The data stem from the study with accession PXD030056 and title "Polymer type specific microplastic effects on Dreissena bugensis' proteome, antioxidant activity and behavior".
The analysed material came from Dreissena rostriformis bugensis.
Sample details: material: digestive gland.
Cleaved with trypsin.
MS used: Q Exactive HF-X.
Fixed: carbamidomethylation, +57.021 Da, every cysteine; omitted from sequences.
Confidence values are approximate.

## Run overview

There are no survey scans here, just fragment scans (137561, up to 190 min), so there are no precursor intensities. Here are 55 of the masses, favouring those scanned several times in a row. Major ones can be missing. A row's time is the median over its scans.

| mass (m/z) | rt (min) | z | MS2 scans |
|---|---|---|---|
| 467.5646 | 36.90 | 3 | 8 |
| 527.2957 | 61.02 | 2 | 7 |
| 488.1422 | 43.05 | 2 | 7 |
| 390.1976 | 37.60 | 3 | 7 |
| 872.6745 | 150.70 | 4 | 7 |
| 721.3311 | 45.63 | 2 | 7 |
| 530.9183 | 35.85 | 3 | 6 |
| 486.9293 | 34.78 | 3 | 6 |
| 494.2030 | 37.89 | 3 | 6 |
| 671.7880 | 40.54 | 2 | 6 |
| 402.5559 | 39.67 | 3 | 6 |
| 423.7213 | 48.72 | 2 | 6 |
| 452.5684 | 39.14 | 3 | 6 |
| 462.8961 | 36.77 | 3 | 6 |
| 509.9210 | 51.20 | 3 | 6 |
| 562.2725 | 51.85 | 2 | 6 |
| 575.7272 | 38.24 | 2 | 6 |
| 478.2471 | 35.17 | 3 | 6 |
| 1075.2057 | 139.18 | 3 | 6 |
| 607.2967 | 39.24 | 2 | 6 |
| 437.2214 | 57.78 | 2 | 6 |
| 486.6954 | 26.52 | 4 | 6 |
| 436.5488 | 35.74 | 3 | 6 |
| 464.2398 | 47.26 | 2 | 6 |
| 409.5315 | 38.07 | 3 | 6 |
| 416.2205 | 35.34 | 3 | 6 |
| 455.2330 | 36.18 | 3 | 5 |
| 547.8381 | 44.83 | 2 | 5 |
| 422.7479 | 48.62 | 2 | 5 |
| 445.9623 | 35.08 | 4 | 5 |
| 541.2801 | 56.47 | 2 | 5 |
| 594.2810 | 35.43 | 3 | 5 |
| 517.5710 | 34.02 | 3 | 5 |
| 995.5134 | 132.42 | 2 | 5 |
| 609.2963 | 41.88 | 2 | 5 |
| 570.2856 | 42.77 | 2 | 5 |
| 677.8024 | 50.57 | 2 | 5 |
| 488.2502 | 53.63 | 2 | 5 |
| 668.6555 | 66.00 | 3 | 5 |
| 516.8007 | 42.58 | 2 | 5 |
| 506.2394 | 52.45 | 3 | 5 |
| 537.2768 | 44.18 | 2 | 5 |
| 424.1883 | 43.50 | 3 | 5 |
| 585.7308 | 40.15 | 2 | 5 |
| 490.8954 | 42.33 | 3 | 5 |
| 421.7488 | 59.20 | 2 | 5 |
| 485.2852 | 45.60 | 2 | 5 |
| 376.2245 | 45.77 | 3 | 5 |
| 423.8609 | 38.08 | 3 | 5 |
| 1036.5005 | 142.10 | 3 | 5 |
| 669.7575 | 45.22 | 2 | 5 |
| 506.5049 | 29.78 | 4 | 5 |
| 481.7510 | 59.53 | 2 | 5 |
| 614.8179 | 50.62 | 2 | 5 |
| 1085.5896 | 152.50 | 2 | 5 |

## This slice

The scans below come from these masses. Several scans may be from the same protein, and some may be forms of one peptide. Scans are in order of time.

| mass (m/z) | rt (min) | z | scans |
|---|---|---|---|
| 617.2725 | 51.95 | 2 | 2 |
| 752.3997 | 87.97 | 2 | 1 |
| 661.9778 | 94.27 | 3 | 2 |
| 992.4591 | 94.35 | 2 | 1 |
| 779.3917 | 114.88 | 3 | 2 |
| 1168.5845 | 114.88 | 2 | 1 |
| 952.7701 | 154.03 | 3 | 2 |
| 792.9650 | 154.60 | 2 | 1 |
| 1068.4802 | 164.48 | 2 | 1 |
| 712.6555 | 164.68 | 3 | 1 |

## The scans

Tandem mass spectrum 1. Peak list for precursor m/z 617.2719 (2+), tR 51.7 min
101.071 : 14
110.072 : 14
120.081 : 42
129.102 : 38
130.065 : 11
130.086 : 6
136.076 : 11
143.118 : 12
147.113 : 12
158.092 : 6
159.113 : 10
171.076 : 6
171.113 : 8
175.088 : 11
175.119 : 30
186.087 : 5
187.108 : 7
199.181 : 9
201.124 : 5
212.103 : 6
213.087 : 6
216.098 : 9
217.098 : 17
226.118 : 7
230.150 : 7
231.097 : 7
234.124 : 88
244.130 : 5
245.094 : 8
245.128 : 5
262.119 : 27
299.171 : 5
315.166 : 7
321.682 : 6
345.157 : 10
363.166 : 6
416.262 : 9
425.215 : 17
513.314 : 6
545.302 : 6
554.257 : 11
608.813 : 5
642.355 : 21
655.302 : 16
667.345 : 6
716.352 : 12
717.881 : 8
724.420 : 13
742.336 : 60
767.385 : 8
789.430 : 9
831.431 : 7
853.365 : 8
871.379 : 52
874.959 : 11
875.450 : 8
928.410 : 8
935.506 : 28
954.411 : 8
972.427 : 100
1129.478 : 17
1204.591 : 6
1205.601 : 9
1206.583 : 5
Peaks accounted for:
y1 +R 175.119
y3 +SY 425.215
y4 +E 554.257
y5 +T 655.302
y6 +S 742.336
y7 +E 871.379
y8 +T 972.427
b2 +NF 262.119
b3 +T 363.166
y1-NH3 158.092
y7-H2O 853.365
y8-H2O 954.411
b2-NH3 245.094
b3-H2O 345.157
a2 234.124
internal-TE-H2O 213.087
internal-TE 231.097
imm F 120.081
imm Y 136.076
Interpretation: NFTESTESYR (high)
From: Tetratricopeptide SHNi-TPR domain-containing protein (DPMN_192605, A0A9D3Y3S3, Dreissena polymorpha)

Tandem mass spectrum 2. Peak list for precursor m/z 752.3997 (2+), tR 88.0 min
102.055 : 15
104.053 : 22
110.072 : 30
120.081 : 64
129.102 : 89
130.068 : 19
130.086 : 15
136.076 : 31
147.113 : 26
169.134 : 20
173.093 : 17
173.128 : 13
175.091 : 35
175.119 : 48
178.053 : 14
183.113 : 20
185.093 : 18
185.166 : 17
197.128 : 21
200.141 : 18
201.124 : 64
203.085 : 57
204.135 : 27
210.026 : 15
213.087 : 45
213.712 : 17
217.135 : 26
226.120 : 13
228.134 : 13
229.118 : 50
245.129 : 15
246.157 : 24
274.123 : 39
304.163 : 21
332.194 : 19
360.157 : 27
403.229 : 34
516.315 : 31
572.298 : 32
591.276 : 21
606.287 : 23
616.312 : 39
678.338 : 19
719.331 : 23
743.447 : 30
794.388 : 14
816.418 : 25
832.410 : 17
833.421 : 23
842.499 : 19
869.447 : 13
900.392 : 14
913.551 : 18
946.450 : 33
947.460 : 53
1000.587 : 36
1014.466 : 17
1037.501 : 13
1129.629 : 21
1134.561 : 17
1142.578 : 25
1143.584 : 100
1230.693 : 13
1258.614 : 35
Peaks accounted for:
y1 +K 147.113
y2 +G 204.135
y3 +Q 332.194
y4 +A 403.229
y5 +L 516.315
y7 +NI 743.447
y8 +V 842.499
y9 +A 913.551
y10 +S 1000.587
y11 +E 1129.629
y12 +T 1230.693
b2 +MA 203.085
b3 +A 274.123
y1-H2O 129.102
y1-NH3 130.086
a2 175.091
imm E 102.055
imm M 104.053
Interpretation: MAATESAVNILAQGK (fairly high)
From: Tetratricopeptide SHNi-TPR domain-containing protein (DPMN_192605, A0A9D3Y3S3, Dreissena polymorpha)

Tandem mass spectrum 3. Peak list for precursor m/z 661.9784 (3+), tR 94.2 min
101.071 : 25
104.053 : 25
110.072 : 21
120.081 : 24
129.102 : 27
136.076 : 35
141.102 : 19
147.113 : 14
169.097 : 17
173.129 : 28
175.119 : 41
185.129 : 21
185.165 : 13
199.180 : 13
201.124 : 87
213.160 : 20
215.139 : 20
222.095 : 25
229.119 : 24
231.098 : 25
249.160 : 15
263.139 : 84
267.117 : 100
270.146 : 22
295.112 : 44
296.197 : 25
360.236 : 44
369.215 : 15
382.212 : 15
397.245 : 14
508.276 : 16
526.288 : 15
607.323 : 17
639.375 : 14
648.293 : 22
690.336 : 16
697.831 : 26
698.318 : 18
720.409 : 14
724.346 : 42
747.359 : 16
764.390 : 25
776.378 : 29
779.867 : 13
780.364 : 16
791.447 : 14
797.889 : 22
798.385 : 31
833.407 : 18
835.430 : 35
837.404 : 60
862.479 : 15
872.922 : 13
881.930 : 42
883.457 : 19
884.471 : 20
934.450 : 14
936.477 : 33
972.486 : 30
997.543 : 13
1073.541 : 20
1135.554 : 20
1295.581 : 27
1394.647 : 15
Peaks accounted for:
y1 +R 175.119
y5 690.336
y6 +F 837.404
y7 +V 936.477
y8 +H 1073.541
y11²⁺ +PYN 724.346
b2 +MY 295.112
y12-H2O²⁺ 779.867
y12-NH3²⁺ 780.364
a2 267.117
imm Q 101.071
imm M 104.053
imm H 110.072
imm F 120.081
imm Y 136.076
Interpretation: MYIEPYNHVFNCIQR (high)
From: Glutathione S-transferase 3, mitochondrial (DPMN_042366, A0A9D4CYF7, Dreissena polymorpha)
Further peaks fit a co-eluting peptide: ISLVTEIQPATVVCYHATTSDGKR (4+), giving b2 201.124, y3 360.236, y7 764.390, y8 835.430, y9 972.486, y10 1135.554, y11 1295.581, y12 1394.647

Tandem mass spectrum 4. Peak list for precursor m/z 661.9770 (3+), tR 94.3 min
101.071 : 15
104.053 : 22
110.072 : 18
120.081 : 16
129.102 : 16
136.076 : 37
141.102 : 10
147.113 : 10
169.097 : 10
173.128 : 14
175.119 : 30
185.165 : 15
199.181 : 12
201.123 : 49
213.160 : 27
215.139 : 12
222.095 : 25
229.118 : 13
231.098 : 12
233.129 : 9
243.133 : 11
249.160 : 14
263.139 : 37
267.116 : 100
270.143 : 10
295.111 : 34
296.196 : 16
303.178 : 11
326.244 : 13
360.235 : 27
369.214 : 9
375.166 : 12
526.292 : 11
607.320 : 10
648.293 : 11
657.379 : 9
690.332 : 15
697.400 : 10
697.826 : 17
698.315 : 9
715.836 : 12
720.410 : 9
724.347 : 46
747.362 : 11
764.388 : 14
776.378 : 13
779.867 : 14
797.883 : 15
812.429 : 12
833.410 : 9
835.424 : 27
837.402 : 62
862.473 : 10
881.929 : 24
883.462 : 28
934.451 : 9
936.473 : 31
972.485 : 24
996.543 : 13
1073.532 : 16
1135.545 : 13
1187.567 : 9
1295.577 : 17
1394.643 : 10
The same precursor as scan 3 and at about the same time. Recurring here: that scan's b2, y1, y5, y6, y7, y8 and y11²⁺.
Peaks accounted for:
y1 +R 175.119
y2 +Q 303.178
y5 +NCI 690.332
y6 +F 837.402
y7 +V 936.473
y8 +H 1073.532
y9 +N 1187.567
y11²⁺ +PY 724.347
b2 +MY 295.111
y11-NH3²⁺ 715.836
y12-H2O²⁺ 779.867
a2 267.116
internal-PYN 375.166
imm Q 101.071
imm M 104.053
imm H 110.072
imm F 120.081
imm Y 136.076
Interpretation: MYIEPYNHVFNCIQR (high)
From: Glutathione S-transferase 3, mitochondrial (DPMN_042366, A0A9D4CYF7, Dreissena polymorpha)
Further peaks fit a co-eluting peptide: ISLVTEIQPATVVCYHATTSDGKR (4+), giving b2 201.123, y3 360.235, y7 764.388, y8 835.424, y9 972.485, y10 1135.545, y11 1295.577, y12 1394.643

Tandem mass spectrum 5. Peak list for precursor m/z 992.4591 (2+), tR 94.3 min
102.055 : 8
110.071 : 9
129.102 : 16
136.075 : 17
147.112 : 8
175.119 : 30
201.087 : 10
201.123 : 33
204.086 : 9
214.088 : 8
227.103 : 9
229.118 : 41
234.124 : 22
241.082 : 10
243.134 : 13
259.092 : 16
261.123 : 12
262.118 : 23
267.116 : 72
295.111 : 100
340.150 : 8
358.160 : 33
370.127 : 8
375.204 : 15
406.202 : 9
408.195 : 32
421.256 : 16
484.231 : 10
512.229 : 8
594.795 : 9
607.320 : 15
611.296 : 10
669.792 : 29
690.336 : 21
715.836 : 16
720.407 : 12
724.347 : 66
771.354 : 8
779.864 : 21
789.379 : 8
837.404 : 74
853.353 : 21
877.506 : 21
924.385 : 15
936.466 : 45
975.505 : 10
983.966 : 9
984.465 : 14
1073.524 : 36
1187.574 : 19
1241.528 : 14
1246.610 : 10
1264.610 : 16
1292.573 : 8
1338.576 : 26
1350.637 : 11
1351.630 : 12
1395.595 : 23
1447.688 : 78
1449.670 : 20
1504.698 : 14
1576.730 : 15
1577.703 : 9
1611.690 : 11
The same neutral mass as scan 4, at another charge and at about the same time. Shared peaks include that scan's b2, y1, y5, y6, y7, y8, y9 and y11²⁺.
Peaks accounted for:
y1 +R 175.119
y5 690.336
y6 +F 837.404
y7 +V 936.466
y8 +H 1073.524
y9 +N 1187.574
y10 +Y 1350.637
y11 +P 1447.688
y11²⁺ 724.347
y12 +E 1576.730
b2 +MY 295.111
b3 +I 408.195
y11-NH3²⁺ 715.836
y12-H2O²⁺ 779.864
a2 267.116
internal-EP 227.103
internal-FN-CO 234.124
internal-IE 243.134
internal-PY 261.123
internal-FN 262.118
internal-PYNHV 611.296
imm E 102.055
imm H 110.071
imm Y 136.075
y10 13C 1351.630
Interpretation: MYIEPYNHVFNCIQR (high)
From: Glutathione S-transferase 3, mitochondrial (DPMN_042366, A0A9D4CYF7, Dreissena polymorpha)

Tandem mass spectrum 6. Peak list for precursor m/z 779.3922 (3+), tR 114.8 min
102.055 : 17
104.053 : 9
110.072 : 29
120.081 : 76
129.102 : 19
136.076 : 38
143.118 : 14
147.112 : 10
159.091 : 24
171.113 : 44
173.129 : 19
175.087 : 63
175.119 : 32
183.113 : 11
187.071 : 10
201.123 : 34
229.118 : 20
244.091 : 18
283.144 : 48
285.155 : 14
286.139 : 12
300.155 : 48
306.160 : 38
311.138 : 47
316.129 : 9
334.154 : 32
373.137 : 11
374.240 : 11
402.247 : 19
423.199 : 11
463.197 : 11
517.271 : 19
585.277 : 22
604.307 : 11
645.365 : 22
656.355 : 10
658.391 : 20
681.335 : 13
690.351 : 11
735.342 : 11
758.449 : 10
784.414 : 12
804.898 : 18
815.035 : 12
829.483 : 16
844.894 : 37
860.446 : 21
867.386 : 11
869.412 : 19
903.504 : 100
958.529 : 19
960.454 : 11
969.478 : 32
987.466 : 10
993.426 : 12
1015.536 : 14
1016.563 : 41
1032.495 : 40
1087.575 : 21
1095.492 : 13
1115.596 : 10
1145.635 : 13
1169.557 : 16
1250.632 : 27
Peaks accounted for:
y1 +R 175.119
y3 +LN 402.247
y4 +D 517.271
y5 +K 645.365
y6 +I 758.449
y7 +A 829.483
y8 +E 958.529
y9 +E 1087.575
y10 +Y 1250.632
y13²⁺ +TEQ 804.898
y14²⁺ +E 869.412
y16²⁺ +SL 969.478
b2 +LG 171.113
b3 +E 300.155
y11-NH3²⁺ 681.335
a2 143.118
internal-GEV 286.139
imm E 102.055
imm Y 136.076
Interpretation: LGEVSLETEQYEEAIKDLNR (high)
From: Tetratricopeptide SHNi-TPR domain-containing protein (DPMN_192605, A0A9D3Y3S3, Dreissena polymorpha)
Further peaks fit a co-eluting peptide: FWEVISDEHGIDPTGTYHGDSDLQLER (4+), giving b2 334.154, b3 463.197, y5 658.391, y7 860.446, y9 1032.495, y10 1169.557

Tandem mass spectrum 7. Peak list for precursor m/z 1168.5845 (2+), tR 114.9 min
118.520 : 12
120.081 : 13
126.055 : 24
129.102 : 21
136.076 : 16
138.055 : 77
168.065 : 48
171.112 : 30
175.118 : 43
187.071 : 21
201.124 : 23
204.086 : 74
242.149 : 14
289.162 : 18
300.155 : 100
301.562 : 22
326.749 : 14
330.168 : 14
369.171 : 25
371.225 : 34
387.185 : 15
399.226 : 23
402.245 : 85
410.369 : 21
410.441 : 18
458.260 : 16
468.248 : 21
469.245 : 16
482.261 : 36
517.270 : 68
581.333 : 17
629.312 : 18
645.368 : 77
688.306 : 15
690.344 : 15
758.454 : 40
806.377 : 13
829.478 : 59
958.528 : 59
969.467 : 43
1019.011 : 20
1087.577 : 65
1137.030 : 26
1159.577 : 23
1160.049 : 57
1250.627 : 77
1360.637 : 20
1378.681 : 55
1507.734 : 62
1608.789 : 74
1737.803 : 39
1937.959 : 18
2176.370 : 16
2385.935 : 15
The same neutral mass as scan 6, at another charge and at about the same time. Recurring here: that scan's y4, y5, y6, y7, y8, y9, y10 and y16²⁺.
Peaks accounted for:
y1 +R 175.118
y2 +N 289.162
y3 +L 402.245
y4 +D 517.270
y5 +K 645.368
y6 +I 758.454
y7 +A 829.478
y8 +E 958.528
y9 +E 1087.577
y10 +Y 1250.627
y11 +Q 1378.681
y12 +E 1507.734
y13 +T 1608.789
y14 +E 1737.803
y16 +SL 1937.959
y16²⁺ 969.467
y17²⁺ +V 1019.011
b2 +LG 171.112
b3 +E 300.155
b4 +V 399.226
b5-H2O 468.248
b6-H2O 581.333
b12-H2O 1360.637
a4 371.225
prec-H2O²⁺ 1159.577
prec-NH3²⁺ 1160.049
internal-GE 187.071
internal-SL 201.124
imm Y 136.076
Interpretation: LGEVSLETEQYEEAIKDLNR (high)
From: Tetratricopeptide SHNi-TPR domain-containing protein (DPMN_192605, A0A9D3Y3S3, Dreissena polymorpha)

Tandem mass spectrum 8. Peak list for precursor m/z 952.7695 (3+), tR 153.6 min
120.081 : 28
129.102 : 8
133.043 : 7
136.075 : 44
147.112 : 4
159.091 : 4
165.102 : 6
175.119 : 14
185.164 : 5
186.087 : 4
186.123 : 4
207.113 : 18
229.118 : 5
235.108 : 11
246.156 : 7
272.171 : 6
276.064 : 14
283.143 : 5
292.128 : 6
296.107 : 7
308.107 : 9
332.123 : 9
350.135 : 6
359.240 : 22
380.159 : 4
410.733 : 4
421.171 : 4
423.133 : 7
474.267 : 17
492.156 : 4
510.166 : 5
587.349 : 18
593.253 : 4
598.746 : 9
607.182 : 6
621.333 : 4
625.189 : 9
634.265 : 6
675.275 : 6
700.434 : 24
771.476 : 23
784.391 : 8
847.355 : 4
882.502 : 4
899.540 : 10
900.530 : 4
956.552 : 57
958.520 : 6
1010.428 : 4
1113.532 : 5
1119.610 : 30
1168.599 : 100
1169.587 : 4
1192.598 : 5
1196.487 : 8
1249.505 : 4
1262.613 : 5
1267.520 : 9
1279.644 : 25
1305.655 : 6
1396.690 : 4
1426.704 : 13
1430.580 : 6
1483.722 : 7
Peaks accounted for:
y1 +R 175.119
y2 +A 246.156
y3 +L 359.240
y4 +D 474.267
y5 +L 587.349
y6 +L 700.434
y7 +A 771.476
y9 +GQ 956.552
y10 +Y 1119.610
y11 +C 1279.644
y12 +F 1426.704
b2 +AY 235.108
b3 +G 292.128
b4 +E 421.171
b6 +TA 593.253
b9 +KEC 1010.428
b11 +AD 1196.487
b11²⁺ 598.746
b12 +A 1267.520
b12²⁺ 634.265
b13 +Y 1430.580
y8-NH3 882.502
y11-NH3 1262.613
b12-H2O 1249.505
a2 207.113
internal-GQ 186.087
internal-LD 229.118
internal-FC 308.107
internal-YGE-H2O 332.123
internal-YGE 350.135
imm F 120.081
imm C(cam) 133.043
imm Y 136.075
Interpretation: AYGETAKECADAYFCYGQALLDLAR (high)
From: Tetratricopeptide SHNi-TPR domain-containing protein (DPMN_192605, A0A9D3Y3S3, Dreissena polymorpha)

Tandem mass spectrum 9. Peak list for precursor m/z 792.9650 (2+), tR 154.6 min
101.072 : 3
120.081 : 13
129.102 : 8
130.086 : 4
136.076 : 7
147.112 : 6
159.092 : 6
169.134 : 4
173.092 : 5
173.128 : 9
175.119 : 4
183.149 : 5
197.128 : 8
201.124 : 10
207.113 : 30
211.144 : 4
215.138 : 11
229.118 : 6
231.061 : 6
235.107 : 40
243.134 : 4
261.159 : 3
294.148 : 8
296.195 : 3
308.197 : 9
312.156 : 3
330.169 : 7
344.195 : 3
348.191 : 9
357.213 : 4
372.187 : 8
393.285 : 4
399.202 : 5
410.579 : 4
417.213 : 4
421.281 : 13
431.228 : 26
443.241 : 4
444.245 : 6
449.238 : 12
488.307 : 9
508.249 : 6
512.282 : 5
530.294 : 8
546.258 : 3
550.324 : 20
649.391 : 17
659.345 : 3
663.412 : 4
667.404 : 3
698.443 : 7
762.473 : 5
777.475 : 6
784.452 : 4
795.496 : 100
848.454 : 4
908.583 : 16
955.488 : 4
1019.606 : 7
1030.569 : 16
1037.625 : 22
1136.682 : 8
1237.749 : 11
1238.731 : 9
Peaks accounted for:
y1 +K 147.112
y4 +IEV 488.307
y6 +PI 698.443
y7 +P 795.496
y8 +L 908.583
y9 +E 1037.625
y10 +V 1136.682
y11 +T 1237.749
b2 +SF 235.107
b3 +I 348.191
b4 +T 449.238
y1-H2O 129.102
y1-NH3 130.086
y3-H2O 357.213
y9-H2O 1019.606
y12-NH3²⁺ 667.404
b4-H2O 431.228
b5-H2O 530.294
b6-H2O 659.345
a2 207.113
prec-NH3²⁺ 784.452
internal-TV-CO 173.128
internal-LP-CO 183.149
internal-IT-H2O 197.128
internal-TV 201.124
internal-LP 211.144
internal-IT 215.138
internal-VE 229.118
internal-EL 243.134
internal-FI 261.159
internal-LPP 308.197
internal-LPPI 421.281
internal-PPIIE 550.324
internal-PPIIEV 649.391
imm F 120.081
Interpretation: SFITVELPPIIEVK (high)
From: Uncharacterized protein (DPMN_016317, A0A9D4N9H6, Dreissena polymorpha)

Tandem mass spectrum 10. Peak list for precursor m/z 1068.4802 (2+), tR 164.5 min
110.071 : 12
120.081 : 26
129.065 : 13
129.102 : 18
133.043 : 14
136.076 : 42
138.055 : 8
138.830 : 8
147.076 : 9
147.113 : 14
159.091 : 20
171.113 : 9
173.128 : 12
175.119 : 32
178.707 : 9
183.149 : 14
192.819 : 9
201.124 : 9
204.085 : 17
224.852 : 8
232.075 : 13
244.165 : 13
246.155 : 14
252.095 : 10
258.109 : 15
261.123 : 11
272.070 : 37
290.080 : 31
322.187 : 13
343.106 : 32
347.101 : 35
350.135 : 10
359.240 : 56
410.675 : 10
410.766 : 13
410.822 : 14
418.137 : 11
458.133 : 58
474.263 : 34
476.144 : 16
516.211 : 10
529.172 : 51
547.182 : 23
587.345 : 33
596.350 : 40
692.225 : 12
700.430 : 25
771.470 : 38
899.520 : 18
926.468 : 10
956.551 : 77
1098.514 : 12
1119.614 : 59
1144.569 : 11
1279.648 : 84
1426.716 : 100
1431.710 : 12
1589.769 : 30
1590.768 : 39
Against scan 8, this peptide measures about 720.34 Da lighter. Recurring here: scan 8's y4, y5, y6, y7, y9, y10, y11 and y12. Moved by the same mass: that scan's b9 to 290.080 (b2 here), b11 to 476.144 (b4 here), b12 to 547.182 (b5 here).
Peaks accounted for:
y1 +R 175.119
y2 +A 246.155
y3 +L 359.240
y4 +D 474.263
y5 +L 587.345
y6 +L 700.430
y7 +A 771.470
y8 +Q 899.520
y9 +G 956.551
y10 +Y 1119.614
y11 +C 1279.648
y12 +F 1426.716
y13 +Y 1589.769
b2 +EC 290.080
b4 +AD 476.144
b5 +A 547.182
b2-H2O 272.070
b3-H2O 343.106
b4-H2O 458.133
b5-H2O 529.172
b6-H2O 692.225
internal-CA 232.075
internal-ADA 258.109
internal-CAD 347.101
internal-DAY 350.135
internal-CADA 418.137
imm F 120.081
imm C(cam) 133.043
imm Y 136.076
y13 13C 1590.768
Interpretation: ECADAYFCYGQALLDLAR (high)
From: Tetratricopeptide SHNi-TPR domain-containing protein (DPMN_192605, A0A9D3Y3S3, Dreissena polymorpha)

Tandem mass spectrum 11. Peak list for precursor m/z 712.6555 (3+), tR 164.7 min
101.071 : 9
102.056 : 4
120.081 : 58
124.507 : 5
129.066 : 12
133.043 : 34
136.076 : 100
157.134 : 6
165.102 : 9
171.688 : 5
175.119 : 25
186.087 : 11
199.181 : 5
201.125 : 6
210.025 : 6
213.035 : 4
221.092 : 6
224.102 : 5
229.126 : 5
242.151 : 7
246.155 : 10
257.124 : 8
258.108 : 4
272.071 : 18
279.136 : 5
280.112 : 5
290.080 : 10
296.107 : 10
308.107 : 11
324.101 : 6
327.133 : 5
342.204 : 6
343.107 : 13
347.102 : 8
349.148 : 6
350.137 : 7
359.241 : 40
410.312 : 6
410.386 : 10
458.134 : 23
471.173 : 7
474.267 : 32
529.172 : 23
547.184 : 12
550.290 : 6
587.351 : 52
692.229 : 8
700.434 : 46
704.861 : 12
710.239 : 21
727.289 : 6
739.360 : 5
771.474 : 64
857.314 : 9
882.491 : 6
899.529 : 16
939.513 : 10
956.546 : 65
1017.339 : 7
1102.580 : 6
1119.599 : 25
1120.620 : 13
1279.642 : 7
The same neutral mass as scan 10, at another charge and at about the same time. Recurring here: scan 10's y4, y5, y6, y7, y8, y9, y10 and y11.
Peaks accounted for:
y1 +R 175.119
y2 +A 246.155
y3 +L 359.241
y4 +D 474.267
y5 +L 587.351
y6 +L 700.434
y7 +A 771.474
y8 +Q 899.529
y9 +G 956.546
y10 +Y 1119.599
y11 +C 1279.642
b2 +EC 290.080
b5 +ADA 547.184
b6 +Y 710.239
b7 +F 857.314
b8 +C 1017.339
y2-NH3 229.126
y6-NH3²⁺ 342.204
y8-NH3 882.491
y9-NH3 939.513
y10-NH3 1102.580
y12-H2O²⁺ 704.861
b2-H2O 272.071
b3-H2O 343.107
b4-H2O 458.134
b5-H2O 529.172
b6-H2O 692.229
a1 102.056
internal-GQ 186.087
internal-YG 221.092
internal-GQA 257.124
internal-ADA 258.108
internal-FC-CO 280.112
internal-CY-CO 296.107
internal-FC 308.107
internal-CY 324.101
internal-CAD 347.102
internal-YGQ 349.148
internal-DAY 350.137
imm Q 101.071
imm F 120.081
imm C(cam) 133.043
imm Y 136.076
Interpretation: ECADAYFCYGQALLDLAR (high)
From: Tetratricopeptide SHNi-TPR domain-containing protein (DPMN_192605, A0A9D3Y3S3, Dreissena polymorpha)

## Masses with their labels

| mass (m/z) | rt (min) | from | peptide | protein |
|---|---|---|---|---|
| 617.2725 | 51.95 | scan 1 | NFTESTESYR | Tetratricopeptide SHNi-TPR domain-containing protein (A0A9D3Y3S3) |
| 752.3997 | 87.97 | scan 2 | MAATESAVNILAQGK | Tetratricopeptide SHNi-TPR domain-containing protein (A0A9D3Y3S3) |
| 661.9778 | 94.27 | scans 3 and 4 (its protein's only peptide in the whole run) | MYIEPYNHVFNCIQR | Glutathione S-transferase 3, mitochondrial (A0A9D4CYF7) (rests on one peptide) |
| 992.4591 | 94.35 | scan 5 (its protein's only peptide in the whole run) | MYIEPYNHVFNCIQR | Glutathione S-transferase 3, mitochondrial (A0A9D4CYF7) (rests on one peptide) |
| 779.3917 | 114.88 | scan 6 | LGEVSLETEQYEEAIKDLNR | Tetratricopeptide SHNi-TPR domain-containing protein (A0A9D3Y3S3) |
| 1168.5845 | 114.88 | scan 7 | LGEVSLETEQYEEAIKDLNR | Tetratricopeptide SHNi-TPR domain-containing protein (A0A9D3Y3S3) |
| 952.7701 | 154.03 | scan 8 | AYGETAKECADAYFCYGQALLDLAR | Tetratricopeptide SHNi-TPR domain-containing protein (A0A9D3Y3S3) |
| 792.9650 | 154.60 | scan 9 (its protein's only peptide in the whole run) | SFITVELPPIIEVK | Uncharacterized protein (A0A9D4N9H6) (rests on one peptide) |
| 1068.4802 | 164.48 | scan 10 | ECADAYFCYGQALLDLAR | Tetratricopeptide SHNi-TPR domain-containing protein (A0A9D3Y3S3) |
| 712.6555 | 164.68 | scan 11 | ECADAYFCYGQALLDLAR | Tetratricopeptide SHNi-TPR domain-containing protein (A0A9D3Y3S3) |

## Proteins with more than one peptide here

- Scans 1, 2, 6, 7, 8, 10 and 11: 5 peptides of Tetratricopeptide SHNi-TPR domain-containing protein (DPMN_192605, A0A9D3Y3S3, Dreissena polymorpha). These scans cover residues 15-29, 54-78, 445-464 and 496-505 of its 663 residues.